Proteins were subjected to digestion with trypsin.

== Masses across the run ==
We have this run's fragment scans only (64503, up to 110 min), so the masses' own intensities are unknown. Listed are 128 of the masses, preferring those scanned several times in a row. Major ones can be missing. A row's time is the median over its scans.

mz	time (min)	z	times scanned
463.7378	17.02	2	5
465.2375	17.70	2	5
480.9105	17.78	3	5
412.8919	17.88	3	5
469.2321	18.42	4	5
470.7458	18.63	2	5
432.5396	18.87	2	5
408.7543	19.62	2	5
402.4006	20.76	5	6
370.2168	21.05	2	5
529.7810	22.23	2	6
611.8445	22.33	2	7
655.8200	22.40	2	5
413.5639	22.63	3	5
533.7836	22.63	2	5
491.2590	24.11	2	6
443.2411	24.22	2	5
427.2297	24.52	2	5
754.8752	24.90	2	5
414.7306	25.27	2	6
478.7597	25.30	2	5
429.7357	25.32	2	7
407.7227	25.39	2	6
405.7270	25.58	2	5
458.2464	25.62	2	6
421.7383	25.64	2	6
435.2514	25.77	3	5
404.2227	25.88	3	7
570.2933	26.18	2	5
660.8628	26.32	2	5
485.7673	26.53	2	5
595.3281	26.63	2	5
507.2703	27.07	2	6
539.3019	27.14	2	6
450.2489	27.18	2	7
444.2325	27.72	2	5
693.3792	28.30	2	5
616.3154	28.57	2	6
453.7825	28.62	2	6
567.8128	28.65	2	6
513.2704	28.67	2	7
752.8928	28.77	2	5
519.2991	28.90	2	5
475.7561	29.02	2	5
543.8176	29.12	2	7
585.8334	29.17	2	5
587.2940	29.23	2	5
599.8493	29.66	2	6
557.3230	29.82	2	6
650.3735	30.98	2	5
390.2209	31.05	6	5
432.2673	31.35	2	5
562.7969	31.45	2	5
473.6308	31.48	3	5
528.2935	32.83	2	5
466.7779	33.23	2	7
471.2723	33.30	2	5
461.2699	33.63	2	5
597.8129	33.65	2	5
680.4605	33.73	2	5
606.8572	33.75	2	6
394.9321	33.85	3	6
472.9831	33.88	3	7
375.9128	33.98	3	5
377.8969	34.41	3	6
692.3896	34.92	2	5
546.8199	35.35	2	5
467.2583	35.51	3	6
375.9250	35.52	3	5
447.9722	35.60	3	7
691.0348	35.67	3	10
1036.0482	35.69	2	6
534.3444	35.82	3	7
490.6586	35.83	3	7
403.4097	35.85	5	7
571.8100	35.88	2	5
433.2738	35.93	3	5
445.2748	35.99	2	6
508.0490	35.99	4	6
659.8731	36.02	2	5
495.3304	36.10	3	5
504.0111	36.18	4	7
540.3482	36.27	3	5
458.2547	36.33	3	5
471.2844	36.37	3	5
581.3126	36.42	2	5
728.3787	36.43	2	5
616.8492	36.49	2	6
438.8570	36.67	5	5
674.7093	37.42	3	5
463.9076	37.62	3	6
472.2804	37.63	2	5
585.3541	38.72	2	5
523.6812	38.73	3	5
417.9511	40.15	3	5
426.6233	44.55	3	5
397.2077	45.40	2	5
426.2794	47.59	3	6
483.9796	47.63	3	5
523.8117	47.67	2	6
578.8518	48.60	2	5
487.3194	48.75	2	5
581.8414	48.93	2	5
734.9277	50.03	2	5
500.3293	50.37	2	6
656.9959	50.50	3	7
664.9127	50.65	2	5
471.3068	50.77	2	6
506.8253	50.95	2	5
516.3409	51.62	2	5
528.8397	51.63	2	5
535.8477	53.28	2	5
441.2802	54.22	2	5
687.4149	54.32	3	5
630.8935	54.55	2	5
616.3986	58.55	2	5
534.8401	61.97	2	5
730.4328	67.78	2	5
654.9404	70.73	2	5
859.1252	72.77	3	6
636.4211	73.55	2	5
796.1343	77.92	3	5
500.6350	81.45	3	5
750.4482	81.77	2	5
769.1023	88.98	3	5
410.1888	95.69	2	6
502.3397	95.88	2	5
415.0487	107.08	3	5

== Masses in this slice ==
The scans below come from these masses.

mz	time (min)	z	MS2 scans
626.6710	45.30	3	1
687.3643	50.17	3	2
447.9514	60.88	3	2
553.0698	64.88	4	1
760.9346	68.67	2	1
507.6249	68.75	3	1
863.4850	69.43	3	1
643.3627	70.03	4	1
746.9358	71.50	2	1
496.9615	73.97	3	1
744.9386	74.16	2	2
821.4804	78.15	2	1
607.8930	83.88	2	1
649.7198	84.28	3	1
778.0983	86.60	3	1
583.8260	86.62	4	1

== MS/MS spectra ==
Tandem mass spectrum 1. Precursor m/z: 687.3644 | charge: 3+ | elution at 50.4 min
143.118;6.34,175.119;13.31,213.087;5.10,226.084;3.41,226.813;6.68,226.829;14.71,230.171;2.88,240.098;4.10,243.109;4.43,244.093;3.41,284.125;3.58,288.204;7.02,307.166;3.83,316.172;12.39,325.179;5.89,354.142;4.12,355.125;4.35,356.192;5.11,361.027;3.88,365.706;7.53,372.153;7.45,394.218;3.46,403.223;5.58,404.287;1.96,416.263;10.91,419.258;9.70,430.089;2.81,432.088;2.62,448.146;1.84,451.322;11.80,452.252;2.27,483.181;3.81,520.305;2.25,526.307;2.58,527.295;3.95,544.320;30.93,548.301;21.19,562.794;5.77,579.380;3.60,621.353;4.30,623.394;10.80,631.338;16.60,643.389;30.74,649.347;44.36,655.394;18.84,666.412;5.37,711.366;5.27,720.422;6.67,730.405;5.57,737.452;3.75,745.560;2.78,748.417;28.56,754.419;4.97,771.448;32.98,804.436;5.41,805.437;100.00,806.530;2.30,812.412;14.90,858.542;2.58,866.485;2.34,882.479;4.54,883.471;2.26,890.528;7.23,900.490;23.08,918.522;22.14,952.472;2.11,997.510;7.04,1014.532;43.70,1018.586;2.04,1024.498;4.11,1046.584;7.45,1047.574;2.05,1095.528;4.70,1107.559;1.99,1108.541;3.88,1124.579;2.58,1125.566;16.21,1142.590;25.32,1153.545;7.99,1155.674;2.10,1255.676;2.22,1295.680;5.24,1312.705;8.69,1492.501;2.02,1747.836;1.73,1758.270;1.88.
Fragment annotation: 451.322 -> y1 +K[TMTpro], 579.380 -> y2 +Q, 666.412 -> y3 +S, 737.452 -> y4 +A, 866.485 -> y5 +E, 419.258 -> b1 +[TMTpro]-N, 711.366 -> b3 +YE, 812.412 -> b4 +T, 1024.498 -> b6 +PD, 1095.528 -> b7 +A, 720.422 -> y4-NH3, 1018.586 -> y7-H2O
Candidate: [TMTpro]-NYETPDAVEASQK[TMTpro] - 0.90
Probably mixed in: [TMTpro]-NETVGIQNEQVQQIR [z=3] - 175.119 -> y1, 288.204 -> y2, 416.263 -> y3, 544.320 -> y4, 548.301 -> b2, 643.389 -> y5, 649.347 -> b3, 748.417 -> b4, 771.448 -> y6, 805.437 -> b5, 900.490 -> y7, 918.522 -> b6, 1014.532 -> y8, 1046.584 -> b7, 1142.590 -> y9, 1255.676 -> y10, 1312.705 -> y11

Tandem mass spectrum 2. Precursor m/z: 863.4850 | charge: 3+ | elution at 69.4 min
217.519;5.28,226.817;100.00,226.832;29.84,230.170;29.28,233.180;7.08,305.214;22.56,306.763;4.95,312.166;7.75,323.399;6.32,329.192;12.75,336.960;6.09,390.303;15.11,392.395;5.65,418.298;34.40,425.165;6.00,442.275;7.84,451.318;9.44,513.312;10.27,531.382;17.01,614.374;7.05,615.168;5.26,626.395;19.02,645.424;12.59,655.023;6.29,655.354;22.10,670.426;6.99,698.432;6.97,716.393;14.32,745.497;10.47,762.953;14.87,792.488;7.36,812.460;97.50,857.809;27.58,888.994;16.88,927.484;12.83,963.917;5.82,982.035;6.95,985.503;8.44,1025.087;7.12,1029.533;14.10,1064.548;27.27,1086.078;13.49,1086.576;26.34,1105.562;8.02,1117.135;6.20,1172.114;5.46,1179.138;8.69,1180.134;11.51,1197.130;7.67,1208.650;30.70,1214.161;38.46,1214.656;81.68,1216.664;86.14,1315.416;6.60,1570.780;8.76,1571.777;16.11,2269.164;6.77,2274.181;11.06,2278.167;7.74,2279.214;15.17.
Fragment annotation: 329.192 -> y3 +GPR, 442.275 -> y4 +I, 513.312 -> y5 +A, 626.395 -> y6 +L, 812.460 -> y8 +GE, 927.484 -> y9 +D, 1064.548 -> y10 +H, 1029.533 -> y16++, 1086.078 -> y17++ +I, 418.298 -> b1 +[TMTpro]-L, 531.382 -> b2 +I, 645.424 -> b3 +N, 792.488 -> b4 +F, 698.432 -> b7++ +NK[TMTpro]G, 762.953 -> b8++ +E, 888.994 -> b10++ +HD, 982.035 -> b12++ +GE, 312.166 -> y3-NH3, 390.303 -> a1, 857.809 -> prec-NH3+++, 305.214 -> cleaved tag, 1086.576 -> y17++ 13C
Candidate: [TMTpro]-LINFNK[TMTpro]GEHDGELAIGPR - 0.99

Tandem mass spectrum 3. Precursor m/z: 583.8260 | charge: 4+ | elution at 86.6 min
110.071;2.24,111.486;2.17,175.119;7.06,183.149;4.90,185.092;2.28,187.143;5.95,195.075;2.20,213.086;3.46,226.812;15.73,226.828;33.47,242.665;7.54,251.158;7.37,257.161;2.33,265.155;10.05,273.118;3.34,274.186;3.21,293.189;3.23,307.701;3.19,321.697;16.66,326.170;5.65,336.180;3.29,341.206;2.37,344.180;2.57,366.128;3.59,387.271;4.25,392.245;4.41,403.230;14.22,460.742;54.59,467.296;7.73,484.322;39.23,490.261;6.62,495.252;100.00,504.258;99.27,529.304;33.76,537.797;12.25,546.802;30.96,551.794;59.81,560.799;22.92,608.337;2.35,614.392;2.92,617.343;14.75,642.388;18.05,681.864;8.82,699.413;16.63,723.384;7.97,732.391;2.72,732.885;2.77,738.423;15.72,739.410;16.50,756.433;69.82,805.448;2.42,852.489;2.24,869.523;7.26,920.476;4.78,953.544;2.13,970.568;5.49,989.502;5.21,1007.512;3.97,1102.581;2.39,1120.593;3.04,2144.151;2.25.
Fragment annotation: 175.119 -> y1 +R, 274.186 -> y2 +V, 387.271 -> y3 +I, 484.322 -> y4 +P, 242.665 -> y4++, 293.189 -> y5++ +T, 699.413 -> y6 +N, 756.433 -> y7 +G, 869.523 -> y8 +I, 970.568 -> y9 +T, 392.245 -> b1 +[TMTpro]-S, 529.304 -> b2 +H, 265.155 -> b2++, 642.388 -> b3 +I, 321.697 -> b3++, 805.448 -> b4 +Y, 403.230 -> b4++, 920.476 -> b5 +D, 460.742 -> b5++, 1007.512 -> b6 +S, 504.258 -> b6++, 1120.593 -> b7 +I, 560.799 -> b7++, 617.343 -> b8++ +L, 681.864 -> b9++ +E, 732.391 -> b10++ +T, 257.161 -> y2-NH3, 467.296 -> y4-NH3, 341.206 -> y6-H2O++, 738.423 -> y7-H2O, 739.410 -> y7-NH3, 852.489 -> y8-NH3, 953.544 -> y9-NH3, 989.502 -> b6-H2O, 495.252 -> b6-H2O++, 1102.581 -> b7-H2O, 551.794 -> b7-H2O++, 608.337 -> b8-H2O++, 723.384 -> b10-H2O++, 614.392 -> a3, 273.118 -> internal-GNT, 326.170 -> internal-LET-H2O, 344.180 -> internal-LET, 366.128 -> internal-YDS, 110.071 -> imm(H)
Candidate: [TMTpro]-SHIYDSILETIGNTPIVR - 0.99

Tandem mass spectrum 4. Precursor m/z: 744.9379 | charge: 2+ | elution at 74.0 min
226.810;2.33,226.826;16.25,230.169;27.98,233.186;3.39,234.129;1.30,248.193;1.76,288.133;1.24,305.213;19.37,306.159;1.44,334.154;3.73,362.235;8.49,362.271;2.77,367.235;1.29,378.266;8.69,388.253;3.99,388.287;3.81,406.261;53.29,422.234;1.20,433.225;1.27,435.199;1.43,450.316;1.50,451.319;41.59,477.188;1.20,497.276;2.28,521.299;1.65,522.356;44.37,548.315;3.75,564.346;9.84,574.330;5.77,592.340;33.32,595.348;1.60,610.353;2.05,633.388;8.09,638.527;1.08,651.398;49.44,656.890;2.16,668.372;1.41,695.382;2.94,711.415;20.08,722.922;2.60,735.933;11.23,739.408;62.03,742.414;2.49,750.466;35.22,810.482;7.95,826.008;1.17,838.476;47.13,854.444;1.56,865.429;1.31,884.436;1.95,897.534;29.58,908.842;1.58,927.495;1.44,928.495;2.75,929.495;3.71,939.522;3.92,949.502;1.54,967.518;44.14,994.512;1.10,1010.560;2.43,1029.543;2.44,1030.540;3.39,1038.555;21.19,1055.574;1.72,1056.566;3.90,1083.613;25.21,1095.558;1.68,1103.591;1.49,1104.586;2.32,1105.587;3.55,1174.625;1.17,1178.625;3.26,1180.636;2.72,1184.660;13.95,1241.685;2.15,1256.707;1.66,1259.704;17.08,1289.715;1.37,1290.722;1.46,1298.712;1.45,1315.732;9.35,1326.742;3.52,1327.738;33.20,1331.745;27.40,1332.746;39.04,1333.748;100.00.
Fragment annotation: 451.319 -> y1 +K[TMTpro], 522.356 -> y2 +A, 651.398 -> y3 +E, 750.466 -> y4 +V, 897.534 -> y5 +F, 1083.613 -> y6 +W, 406.261 -> b1 +[TMTpro]-T, 592.340 -> b2 +W, 739.408 -> b3 +F, 838.476 -> b4 +V, 967.518 -> b5 +E, 1038.555 -> b6 +A, 633.388 -> y3-H2O, 574.330 -> b2-H2O, 949.502 -> b5-H2O, 378.266 -> a1, 564.346 -> a2, 711.415 -> a3, 810.482 -> a4, 939.522 -> a5, 1010.560 -> a6, 735.933 -> prec-H2O++, 306.159 -> internal-WF-CO, 334.154 -> internal-WF, 433.225 -> internal-WFV, 305.213 -> cleaved tag
Candidate: [TMTpro]-TWFVEAK[TMTpro] - 0.99

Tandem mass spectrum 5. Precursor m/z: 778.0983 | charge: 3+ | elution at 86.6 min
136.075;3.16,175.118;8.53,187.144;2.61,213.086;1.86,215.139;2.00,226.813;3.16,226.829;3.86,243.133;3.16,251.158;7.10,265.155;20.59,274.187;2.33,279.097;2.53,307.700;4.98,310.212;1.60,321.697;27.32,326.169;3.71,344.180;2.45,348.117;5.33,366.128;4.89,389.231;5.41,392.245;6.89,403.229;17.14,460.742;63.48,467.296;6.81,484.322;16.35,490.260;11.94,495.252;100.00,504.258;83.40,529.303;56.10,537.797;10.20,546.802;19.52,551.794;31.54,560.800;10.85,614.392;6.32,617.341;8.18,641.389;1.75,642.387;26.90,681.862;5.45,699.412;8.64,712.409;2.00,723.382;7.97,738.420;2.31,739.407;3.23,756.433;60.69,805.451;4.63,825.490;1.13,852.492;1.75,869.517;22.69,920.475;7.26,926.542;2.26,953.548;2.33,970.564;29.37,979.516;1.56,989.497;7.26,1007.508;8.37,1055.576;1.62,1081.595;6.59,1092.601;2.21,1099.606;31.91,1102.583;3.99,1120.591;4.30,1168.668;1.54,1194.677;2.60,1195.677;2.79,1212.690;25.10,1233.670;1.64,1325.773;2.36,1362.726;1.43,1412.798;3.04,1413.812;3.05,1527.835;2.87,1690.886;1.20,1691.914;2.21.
Same neutral mass as scan 3, at another charge and at about the same time. Recurring here: scan 3's b9++, y1, y2, y4, y6, y7, y8 and y9.
Fragment annotation: 175.118 -> y1 +R, 274.187 -> y2 +V, 484.322 -> y4 +PI, 699.412 -> y6 +NT, 756.433 -> y7 +G, 869.517 -> y8 +I, 970.564 -> y9 +T, 1099.606 -> y10 +E, 1212.690 -> y11 +L, 1325.773 -> y12 +I, 1412.798 -> y13 +S, 1527.835 -> y14 +D, 1690.886 -> y15 +Y, 392.245 -> b1 +[TMTpro]-S, 529.303 -> b2 +H, 265.155 -> b2++, 642.387 -> b3 +I, 321.697 -> b3++, 805.451 -> b4 +Y, 403.229 -> b4++, 920.475 -> b5 +D, 460.742 -> b5++, 1007.508 -> b6 +S, 504.258 -> b6++, 1120.591 -> b7 +I, 560.800 -> b7++, 1233.670 -> b8 +L, 617.341 -> b8++, 1362.726 -> b9 +E, 681.862 -> b9++, 467.296 -> y4-NH3, 738.420 -> y7-H2O, 739.407 -> y7-NH3, 852.492 -> y8-NH3, 1081.595 -> y10-H2O, 1194.677 -> y11-H2O, 989.497 -> b6-H2O, 495.252 -> b6-H2O++, 1102.583 -> b7-H2O, 551.794 -> b7-H2O++, 723.382 -> b10-H2O++, 614.392 -> a3, 979.516 -> a6, 1092.601 -> a7, 187.144 -> internal-TI-CO, 215.139 -> internal-TI, 243.133 -> internal-LE, 279.097 -> internal-YD, 310.212 -> internal-PIV, 326.169 -> internal-LET-H2O, 344.180 -> internal-LET, 348.117 -> internal-YDS-H2O, 366.128 -> internal-YDS, 136.075 -> imm(Y), 1195.677 -> y11-H2O 13C, 1413.812 -> y13 13C
Candidate: [TMTpro]-SHIYDSILETIGNTPIVR - 0.99

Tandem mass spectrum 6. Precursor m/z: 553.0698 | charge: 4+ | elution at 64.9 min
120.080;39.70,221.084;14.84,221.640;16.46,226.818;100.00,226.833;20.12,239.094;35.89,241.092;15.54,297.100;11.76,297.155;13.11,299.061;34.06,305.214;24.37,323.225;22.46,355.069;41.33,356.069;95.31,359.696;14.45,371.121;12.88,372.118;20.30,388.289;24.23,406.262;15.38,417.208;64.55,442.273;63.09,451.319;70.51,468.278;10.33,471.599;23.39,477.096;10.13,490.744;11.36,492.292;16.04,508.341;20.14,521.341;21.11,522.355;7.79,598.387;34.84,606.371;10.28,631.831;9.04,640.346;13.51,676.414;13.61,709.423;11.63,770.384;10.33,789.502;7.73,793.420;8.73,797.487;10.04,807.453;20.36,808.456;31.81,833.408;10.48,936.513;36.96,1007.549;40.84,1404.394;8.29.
Fragment annotation: 451.319 -> y1 +K[TMTpro], 598.387 -> y2 +F, 797.487 -> y4 +AQ, 442.273 -> b1 +[TMTpro]-H, 221.640 -> b1++, 359.696 -> b3++ +FE, 833.408 -> b4 +D, 417.208 -> b4++, 490.744 -> b5++ +F, 471.599 -> b6+++ +K[TMTpro], 709.423 -> y3-NH3, 120.080 -> imm(F), 305.214 -> cleaved tag
Candidate: [TMTpro]-HFEDFK[TMTpro]AQFK[TMTpro] - 0.99

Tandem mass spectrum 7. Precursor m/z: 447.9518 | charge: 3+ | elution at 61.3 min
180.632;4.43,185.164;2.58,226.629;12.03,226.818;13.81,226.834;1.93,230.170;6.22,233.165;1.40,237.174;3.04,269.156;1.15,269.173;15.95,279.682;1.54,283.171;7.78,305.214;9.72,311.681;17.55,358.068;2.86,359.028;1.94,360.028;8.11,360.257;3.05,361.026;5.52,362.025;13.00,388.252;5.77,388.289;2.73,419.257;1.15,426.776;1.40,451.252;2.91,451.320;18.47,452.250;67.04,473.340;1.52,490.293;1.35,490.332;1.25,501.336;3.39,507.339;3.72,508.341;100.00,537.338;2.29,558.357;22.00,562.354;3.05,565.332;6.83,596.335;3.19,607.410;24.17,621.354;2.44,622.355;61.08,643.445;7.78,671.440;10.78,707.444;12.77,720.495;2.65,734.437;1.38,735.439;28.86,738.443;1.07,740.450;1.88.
Fragment annotation: 451.320 -> y1 +K[TMTpro], 508.341 -> y2 +G, 607.410 -> y3 +V, 720.495 -> y4 +L, 452.250 -> b1 +[TMTpro]-M[Oxidation], 565.332 -> b2 +I, 622.355 -> b3 +G, 735.439 -> b4 +L, 490.332 -> y2-H2O, 501.336 -> b2-CH4SO, 558.357 -> b3-CH4SO, 671.440 -> b4-CH4SO, 537.338 -> a2, 707.444 -> a4, 305.214 -> cleaved tag
Candidate: [TMTpro]-M[Oxidation]IGLVGK[TMTpro] - 0.99

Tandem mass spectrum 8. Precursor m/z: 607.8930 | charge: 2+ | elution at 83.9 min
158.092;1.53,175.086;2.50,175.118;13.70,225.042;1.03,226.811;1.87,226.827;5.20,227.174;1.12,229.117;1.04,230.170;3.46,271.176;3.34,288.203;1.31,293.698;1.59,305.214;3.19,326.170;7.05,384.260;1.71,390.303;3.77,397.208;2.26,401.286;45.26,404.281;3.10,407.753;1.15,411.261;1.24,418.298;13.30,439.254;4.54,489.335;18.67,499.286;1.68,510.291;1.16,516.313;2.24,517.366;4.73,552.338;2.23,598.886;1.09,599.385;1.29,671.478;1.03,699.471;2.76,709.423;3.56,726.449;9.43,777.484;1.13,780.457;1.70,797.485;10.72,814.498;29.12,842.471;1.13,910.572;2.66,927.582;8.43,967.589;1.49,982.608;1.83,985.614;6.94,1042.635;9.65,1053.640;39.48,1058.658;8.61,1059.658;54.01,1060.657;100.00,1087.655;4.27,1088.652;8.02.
Fragment annotation: 175.118 -> y1 +R, 288.203 -> y2 +I, 401.286 -> y3 +L, 516.313 -> y4 +D, 726.449 -> y6 +PL, 797.485 -> y7 +A, 418.298 -> b1 +[TMTpro]-L, 489.335 -> b2 +A, 699.471 -> b4 +PL, 814.498 -> b5 +D, 927.582 -> b6 +L, 158.092 -> y1-NH3, 271.176 -> y2-NH3, 384.260 -> y3-NH3, 499.286 -> y4-NH3, 709.423 -> y6-NH3, 780.457 -> y7-NH3, 390.303 -> a1, 671.478 -> a4, 598.886 -> prec-H2O++, 599.385 -> prec-NH3++, 326.170 -> internal-PLD, 397.208 -> internal-APLD, 439.254 -> internal-PLDL, 552.338 -> internal-PLDLI, 305.214 -> cleaved tag
Candidate: [TMTpro]-LAPLDLIR - 0.99

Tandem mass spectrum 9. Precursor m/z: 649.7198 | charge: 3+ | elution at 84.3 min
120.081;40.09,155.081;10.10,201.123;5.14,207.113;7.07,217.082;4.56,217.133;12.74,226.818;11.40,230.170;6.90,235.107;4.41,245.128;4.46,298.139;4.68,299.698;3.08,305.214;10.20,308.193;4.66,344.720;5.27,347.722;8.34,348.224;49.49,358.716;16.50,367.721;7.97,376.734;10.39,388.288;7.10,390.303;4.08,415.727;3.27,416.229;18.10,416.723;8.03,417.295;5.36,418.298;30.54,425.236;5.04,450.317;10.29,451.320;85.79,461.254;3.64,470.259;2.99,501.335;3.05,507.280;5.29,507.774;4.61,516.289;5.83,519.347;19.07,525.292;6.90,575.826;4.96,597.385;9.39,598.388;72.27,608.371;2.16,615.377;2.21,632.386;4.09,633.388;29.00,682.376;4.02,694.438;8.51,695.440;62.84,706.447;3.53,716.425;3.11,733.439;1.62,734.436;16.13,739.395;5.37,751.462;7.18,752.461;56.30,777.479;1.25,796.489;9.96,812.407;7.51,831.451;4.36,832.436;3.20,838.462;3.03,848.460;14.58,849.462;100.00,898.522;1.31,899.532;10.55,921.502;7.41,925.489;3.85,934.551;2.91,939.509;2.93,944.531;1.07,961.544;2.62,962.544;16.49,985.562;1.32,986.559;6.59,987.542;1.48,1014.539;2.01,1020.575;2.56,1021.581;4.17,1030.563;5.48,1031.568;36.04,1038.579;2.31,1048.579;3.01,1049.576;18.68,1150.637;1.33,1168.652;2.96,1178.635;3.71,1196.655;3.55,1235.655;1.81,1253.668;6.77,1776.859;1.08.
Fragment annotation: 451.320 -> y1 +K[TMTpro], 598.388 -> y2 +F, 299.698 -> y2++, 695.440 -> y3 +P, 348.224 -> y3++, 796.489 -> y4 +T, 633.388 -> y9++, 682.376 -> b3 +[TMTpro]-VN[Deamidated]Y, 739.395 -> b4 +G, 838.462 -> b5 +V, 939.509 -> b6 +T, 1038.579 -> b7 +V, 921.502 -> b6-H2O, 1020.575 -> b7-H2O, 120.081 -> imm(F), 305.214 -> cleaved tag
Candidate: [TMTpro]-VN[Deamidated]YGVTVLTPFK[TMTpro] - 0.45 or [TMTpro]-VN[Deamidated]YGVTVLPTFK[TMTpro] - 0.25
The peaks leave doubt about the order of one residue pair.

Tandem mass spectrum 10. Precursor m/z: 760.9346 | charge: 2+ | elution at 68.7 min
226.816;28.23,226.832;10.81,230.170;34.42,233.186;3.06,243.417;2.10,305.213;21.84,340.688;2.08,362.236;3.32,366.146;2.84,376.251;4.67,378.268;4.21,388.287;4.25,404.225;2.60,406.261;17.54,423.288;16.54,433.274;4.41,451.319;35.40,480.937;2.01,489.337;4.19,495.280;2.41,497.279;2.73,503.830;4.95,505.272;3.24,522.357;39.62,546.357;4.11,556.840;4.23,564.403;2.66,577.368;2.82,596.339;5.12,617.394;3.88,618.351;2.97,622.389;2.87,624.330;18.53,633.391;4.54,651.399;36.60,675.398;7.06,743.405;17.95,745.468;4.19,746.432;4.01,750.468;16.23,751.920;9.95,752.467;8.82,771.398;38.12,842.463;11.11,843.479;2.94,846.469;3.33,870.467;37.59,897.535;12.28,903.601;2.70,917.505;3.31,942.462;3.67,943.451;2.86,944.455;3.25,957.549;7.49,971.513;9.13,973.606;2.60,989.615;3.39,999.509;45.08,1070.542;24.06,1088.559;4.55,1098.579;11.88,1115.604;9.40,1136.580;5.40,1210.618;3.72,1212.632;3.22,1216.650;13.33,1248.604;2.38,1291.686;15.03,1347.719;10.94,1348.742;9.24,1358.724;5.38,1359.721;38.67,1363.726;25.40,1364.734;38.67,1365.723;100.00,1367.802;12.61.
Compared with scan 4, this peptide measures about 31.99 Da heavier. The peaks in common include scan 4's b1, y1, y2, y3, y4 and y5. Moved by the same mass: scan 4's b2 to 624.330, b3 to 771.398, b4 to 870.467, b5 to 999.509, b6 to 1070.542.
Fragment annotation: 451.319 -> y1 +K[TMTpro], 522.357 -> y2 +A, 651.399 -> y3 +E, 750.468 -> y4 +V, 897.535 -> y5 +F, 1115.604 -> y6 +W[Dioxidation], 406.261 -> b1 +[TMTpro]-T, 624.330 -> b2 +W[Dioxidation], 771.398 -> b3 +F, 870.467 -> b4 +V, 999.509 -> b5 +E, 1070.542 -> b6 +A, 633.391 -> y3-H2O, 1098.579 -> y6-NH3, 378.268 -> a1, 596.339 -> a2, 743.405 -> a3, 971.513 -> a5, 366.146 -> internal-W[Dioxidation]F, 305.213 -> cleaved tag
Candidate: [TMTpro]-TW[Dioxidation]FVEAK[TMTpro] - 0.90

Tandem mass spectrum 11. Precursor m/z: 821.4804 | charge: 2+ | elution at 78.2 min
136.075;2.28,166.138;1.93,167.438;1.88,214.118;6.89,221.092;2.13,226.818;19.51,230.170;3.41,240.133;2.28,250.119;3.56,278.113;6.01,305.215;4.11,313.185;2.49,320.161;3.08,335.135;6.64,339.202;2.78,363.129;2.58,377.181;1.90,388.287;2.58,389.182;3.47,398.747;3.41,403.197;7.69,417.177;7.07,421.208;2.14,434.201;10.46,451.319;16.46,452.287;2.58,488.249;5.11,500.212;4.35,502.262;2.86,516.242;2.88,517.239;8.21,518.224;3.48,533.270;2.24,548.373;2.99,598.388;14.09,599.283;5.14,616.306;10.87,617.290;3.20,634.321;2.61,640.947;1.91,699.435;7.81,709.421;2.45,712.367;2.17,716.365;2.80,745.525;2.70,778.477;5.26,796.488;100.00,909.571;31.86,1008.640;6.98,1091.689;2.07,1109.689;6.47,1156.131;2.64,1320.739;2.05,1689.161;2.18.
Fragment annotation: 451.319 -> y1 +K[TMTpro], 598.388 -> y2 +F, 699.435 -> y3 +T, 796.488 -> y4 +P, 909.571 -> y5 +L, 1008.640 -> y6 +V, 1109.689 -> y7 +T, 214.118 -> b2 +VN, 377.181 -> b3 +Y, 434.201 -> b4 +G, 533.270 -> b5 +V, 634.321 -> b6 +T, 778.477 -> y4-H2O, 417.177 -> b4-NH3, 516.242 -> b5-NH3, 616.306 -> b6-H2O, 617.290 -> b6-NH3, 716.365 -> b7-NH3, 221.092 -> internal-YG, 250.119 -> internal-NY-CO, 278.113 -> internal-NY, 320.161 -> internal-YGV, 335.135 -> internal-NYG, 421.208 -> internal-YGVT, 136.075 -> imm(Y), 305.215 -> cleaved tag
Candidate: VNYGVTVLPTFK[TMTpro] - 0.99

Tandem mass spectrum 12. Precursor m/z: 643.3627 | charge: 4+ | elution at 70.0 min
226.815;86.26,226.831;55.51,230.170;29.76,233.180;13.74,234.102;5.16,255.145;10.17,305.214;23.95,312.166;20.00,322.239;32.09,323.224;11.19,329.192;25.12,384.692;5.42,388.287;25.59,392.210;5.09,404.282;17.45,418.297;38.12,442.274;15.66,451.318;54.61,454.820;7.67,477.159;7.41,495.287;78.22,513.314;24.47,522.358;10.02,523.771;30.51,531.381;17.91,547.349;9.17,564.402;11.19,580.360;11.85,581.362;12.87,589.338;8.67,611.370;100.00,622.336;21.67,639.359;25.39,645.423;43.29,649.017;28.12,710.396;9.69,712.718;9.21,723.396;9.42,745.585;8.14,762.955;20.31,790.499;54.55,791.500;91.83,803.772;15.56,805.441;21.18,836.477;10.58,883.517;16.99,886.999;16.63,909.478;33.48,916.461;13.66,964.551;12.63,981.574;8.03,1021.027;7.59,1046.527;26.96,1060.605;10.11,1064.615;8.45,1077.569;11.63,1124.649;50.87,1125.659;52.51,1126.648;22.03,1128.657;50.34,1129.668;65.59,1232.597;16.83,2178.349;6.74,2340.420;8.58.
Compared with scan 2, the neutral mass is about 18.01 Da lighter. Recurring here: scan 2's b1, b2, b3, b8++, y3, y4 and y5. Shifted by that mass: scan 2's y9 to 909.478, y10 to 1046.527.
Fragment annotation: 329.192 -> y3 +GPR, 442.274 -> y4 +I, 513.314 -> y5 +A, 909.478 -> y9, 1046.527 -> y10 +H, 523.771 -> y10++, 1232.597 -> y12 +GE, 418.297 -> b1 +[TMTpro]-L, 531.381 -> b2 +I, 645.423 -> b3 +N, 762.955 -> b8++, 649.017 -> b12+++, 710.396 -> b14+++ +LA, 255.145 -> y2-NH3, 312.166 -> y3-NH3, 305.214 -> cleaved tag
Candidate: [TMTpro]-LINFNK[TMTpro]GEHD[Dehydrated]GELAIGPR - 0.60 or [TMTpro]-LINFNK[TMTpro]GEHDGE[Dehydrated]LAIGPR - 0.25
Same sequence; the site is what is uncertain.

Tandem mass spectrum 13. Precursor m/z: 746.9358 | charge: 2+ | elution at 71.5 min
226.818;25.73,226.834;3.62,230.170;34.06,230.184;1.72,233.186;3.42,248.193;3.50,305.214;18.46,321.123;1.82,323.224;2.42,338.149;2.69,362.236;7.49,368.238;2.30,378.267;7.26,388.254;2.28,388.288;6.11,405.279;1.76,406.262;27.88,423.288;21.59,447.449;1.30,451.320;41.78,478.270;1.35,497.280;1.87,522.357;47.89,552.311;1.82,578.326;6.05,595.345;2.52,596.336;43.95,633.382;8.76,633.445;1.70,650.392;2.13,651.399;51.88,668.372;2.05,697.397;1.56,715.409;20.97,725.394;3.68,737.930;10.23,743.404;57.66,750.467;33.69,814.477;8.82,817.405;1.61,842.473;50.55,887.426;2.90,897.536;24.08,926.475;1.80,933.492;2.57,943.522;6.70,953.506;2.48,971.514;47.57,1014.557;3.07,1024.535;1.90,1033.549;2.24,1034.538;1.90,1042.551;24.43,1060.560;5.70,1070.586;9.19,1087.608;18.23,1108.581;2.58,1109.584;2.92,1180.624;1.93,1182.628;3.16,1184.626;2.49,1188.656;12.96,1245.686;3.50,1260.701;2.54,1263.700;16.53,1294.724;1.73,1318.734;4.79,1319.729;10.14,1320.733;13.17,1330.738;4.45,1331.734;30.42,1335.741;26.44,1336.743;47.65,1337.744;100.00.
Against scan 4, the neutral mass is about 4.00 Da heavier. The peaks in common include scan 4's b1, y1, y2, y3, y4 and y5. Moved by the same mass: that scan's b2 to 596.336, b3 to 743.404, b4 to 842.473, b5 to 971.514, b6 to 1042.551.
Fragment annotation: 451.320 -> y1 +K[TMTpro], 522.357 -> y2 +A, 651.399 -> y3 +E, 750.467 -> y4 +V, 897.536 -> y5 +F, 1087.608 -> y6 +W[Trp->Kynurenin], 406.262 -> b1 +[TMTpro]-T, 596.336 -> b2 +W[Trp->Kynurenin], 743.404 -> b3 +F, 842.473 -> b4 +V, 971.514 -> b5 +E, 1042.551 -> b6 +A, 1070.586 -> y6-NH3, 578.326 -> b2-H2O, 725.394 -> b3-H2O, 953.506 -> b5-H2O, 1024.535 -> b6-H2O, 378.267 -> a1, 715.409 -> a3, 814.477 -> a4, 943.522 -> a5, 1014.557 -> a6, 737.930 -> prec-H2O++, 338.149 -> internal-W[Trp->Kynurenin]F, 305.214 -> cleaved tag
Candidate: [TMTpro]-TW[Trp->Kynurenin]FVEAK[TMTpro] - 0.90

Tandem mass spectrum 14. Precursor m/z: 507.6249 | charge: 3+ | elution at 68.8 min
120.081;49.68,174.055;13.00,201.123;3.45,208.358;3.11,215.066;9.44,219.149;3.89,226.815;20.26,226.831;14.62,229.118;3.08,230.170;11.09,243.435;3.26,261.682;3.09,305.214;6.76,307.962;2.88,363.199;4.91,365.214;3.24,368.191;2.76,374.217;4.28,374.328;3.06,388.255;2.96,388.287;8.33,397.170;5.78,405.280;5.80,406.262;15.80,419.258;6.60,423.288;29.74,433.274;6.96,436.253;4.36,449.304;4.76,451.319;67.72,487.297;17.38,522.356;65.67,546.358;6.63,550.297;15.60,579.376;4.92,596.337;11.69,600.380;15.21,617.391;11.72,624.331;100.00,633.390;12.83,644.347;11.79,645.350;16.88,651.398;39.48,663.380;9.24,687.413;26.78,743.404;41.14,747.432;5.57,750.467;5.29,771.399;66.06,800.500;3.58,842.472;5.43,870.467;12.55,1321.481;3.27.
The same neutral mass as scan 10, in a different charge state and at about the same time. Shared peaks include scan 10's b1, b2, b3, b4, y1, y2, y3 and y4.
Fragment annotation: 451.319 -> y1 +K[TMTpro], 522.356 -> y2 +A, 261.682 -> y2++, 651.398 -> y3 +E, 750.467 -> y4 +V, 406.262 -> b1 +[TMTpro]-T, 624.331 -> b2 +W[Dioxidation], 771.399 -> b3 +F, 870.467 -> b4 +V, 633.390 -> y3-H2O, 596.337 -> a2, 743.404 -> a3, 842.472 -> a4, 201.123 -> internal-VE-CO, 229.118 -> internal-VE, 120.081 -> imm(F), 305.214 -> cleaved tag
Candidate: [TMTpro]-TW[Dioxidation]FVEAK[TMTpro] - 0.90

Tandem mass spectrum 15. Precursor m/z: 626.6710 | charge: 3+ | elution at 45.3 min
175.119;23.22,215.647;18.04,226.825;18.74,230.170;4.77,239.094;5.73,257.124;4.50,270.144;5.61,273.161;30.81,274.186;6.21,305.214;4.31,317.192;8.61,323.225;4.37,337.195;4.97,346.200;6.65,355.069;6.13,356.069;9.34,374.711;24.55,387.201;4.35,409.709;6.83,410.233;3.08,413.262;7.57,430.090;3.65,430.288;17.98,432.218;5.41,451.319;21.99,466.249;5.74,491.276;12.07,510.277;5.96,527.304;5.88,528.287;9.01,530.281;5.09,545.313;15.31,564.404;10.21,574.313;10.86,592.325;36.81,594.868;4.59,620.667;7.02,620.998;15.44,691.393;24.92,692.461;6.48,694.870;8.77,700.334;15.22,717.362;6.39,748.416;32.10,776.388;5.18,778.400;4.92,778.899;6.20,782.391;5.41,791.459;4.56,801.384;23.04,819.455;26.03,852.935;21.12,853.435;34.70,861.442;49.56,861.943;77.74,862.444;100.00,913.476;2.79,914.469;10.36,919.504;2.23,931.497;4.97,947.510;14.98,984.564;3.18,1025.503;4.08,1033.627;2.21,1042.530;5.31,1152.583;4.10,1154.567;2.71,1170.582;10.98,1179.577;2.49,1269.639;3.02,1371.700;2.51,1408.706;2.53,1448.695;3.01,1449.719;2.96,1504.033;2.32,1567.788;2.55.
Fragment annotation: 175.119 -> y1 +R, 274.186 -> y2 +V, 430.288 -> y3 +R, 215.647 -> y3++, 545.313 -> y4 +D, 273.161 -> y4++, 717.362 -> y6 +GD, 409.709 -> y7++ +T, 931.497 -> y8 +L, 466.249 -> y8++, 530.281 -> y9++ +Q, 491.276 -> b2 +[TMTpro]-GE, 592.325 -> b3 +T, 691.393 -> b4 +V, 748.416 -> b5 +G, 819.455 -> b6 +A, 947.510 -> b7 +Q, 413.262 -> y3-NH3, 527.304 -> y4-H2O, 528.287 -> y4-NH3, 700.334 -> y6-NH3, 801.384 -> y7-NH3, 913.476 -> y8-H2O, 914.469 -> y8-NH3, 1042.530 -> y9-NH3, 1170.582 -> y11-NH3, 1269.639 -> y12-NH3, 574.313 -> b3-H2O, 791.459 -> a6, 620.667 -> prec-H2O+++, 620.998 -> prec-NH3+++, 257.124 -> internal-GAQ, 305.214 -> cleaved tag
Candidate: [TMTpro]-GETVGAQLTGDDRVR - 0.99

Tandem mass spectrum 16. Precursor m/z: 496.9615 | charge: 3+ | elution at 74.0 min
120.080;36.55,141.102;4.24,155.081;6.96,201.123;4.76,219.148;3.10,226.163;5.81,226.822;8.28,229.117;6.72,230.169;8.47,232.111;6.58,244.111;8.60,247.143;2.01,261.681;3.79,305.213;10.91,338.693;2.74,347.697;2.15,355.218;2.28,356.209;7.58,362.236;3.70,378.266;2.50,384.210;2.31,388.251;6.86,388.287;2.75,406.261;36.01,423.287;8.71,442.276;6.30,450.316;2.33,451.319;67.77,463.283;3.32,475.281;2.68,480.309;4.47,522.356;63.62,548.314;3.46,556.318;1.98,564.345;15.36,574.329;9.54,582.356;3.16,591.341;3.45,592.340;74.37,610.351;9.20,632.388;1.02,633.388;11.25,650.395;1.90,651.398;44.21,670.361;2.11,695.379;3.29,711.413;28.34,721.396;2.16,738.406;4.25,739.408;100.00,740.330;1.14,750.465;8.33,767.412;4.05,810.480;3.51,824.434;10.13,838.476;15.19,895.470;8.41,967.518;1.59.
Same neutral mass as scan 4, at another charge and at about the same time. Recurring here: that scan's b2, b3, b4, b5, y1, y2, y3 and y4.
Fragment annotation: 451.319 -> y1 +K[TMTpro], 226.163 -> y1++, 522.356 -> y2 +A, 261.681 -> y2++, 651.398 -> y3 +E, 750.465 -> y4 +V, 406.261 -> b1 +[TMTpro]-T, 592.340 -> b2 +W, 739.408 -> b3 +F, 838.476 -> b4 +V, 967.518 -> b5 +E, 633.388 -> y3-H2O, 574.329 -> b2-H2O, 721.396 -> b3-H2O, 378.266 -> a1, 564.345 -> a2, 711.413 -> a3, 810.480 -> a4, 201.123 -> internal-VE-CO, 219.148 -> internal-FV-CO, 229.117 -> internal-VE, 247.143 -> internal-FV, 120.080 -> imm(F), 305.213 -> cleaved tag
Candidate: [TMTpro]-TWFVEAK[TMTpro] - 0.99

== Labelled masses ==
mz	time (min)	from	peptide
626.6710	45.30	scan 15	[TMTpro]-GETVGAQLTGDDRVR
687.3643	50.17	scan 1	[TMTpro]-NYETPDAVEASQK[TMTpro]
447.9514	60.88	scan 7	[TMTpro]-M[Oxidation]IGLVGK[TMTpro]
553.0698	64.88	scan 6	[TMTpro]-HFEDFK[TMTpro]AQFK[TMTpro]
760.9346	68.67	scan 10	[TMTpro]-TW[Dioxidation]FVEAK[TMTpro]
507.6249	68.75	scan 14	[TMTpro]-TW[Dioxidation]FVEAK[TMTpro]
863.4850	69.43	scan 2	[TMTpro]-LINFNK[TMTpro]GEHDGELAIGPR
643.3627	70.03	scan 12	[TMTpro]-LINFNK[TMTpro]GEHD[Dehydrated]GELAIGPR (site uncertain)
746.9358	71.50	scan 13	[TMTpro]-TW[Trp->Kynurenin]FVEAK[TMTpro]
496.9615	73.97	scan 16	[TMTpro]-TWFVEAK[TMTpro]
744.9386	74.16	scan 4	[TMTpro]-TWFVEAK[TMTpro]
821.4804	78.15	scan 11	VNYGVTVLPTFK[TMTpro]
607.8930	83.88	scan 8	[TMTpro]-LAPLDLIR
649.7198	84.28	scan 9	[TMTpro]-VN[Deamidated]YGVTVLTPFK[TMTpro] (only a guess)
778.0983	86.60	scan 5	[TMTpro]-SHIYDSILETIGNTPIVR
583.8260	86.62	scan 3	[TMTpro]-SHIYDSILETIGNTPIVR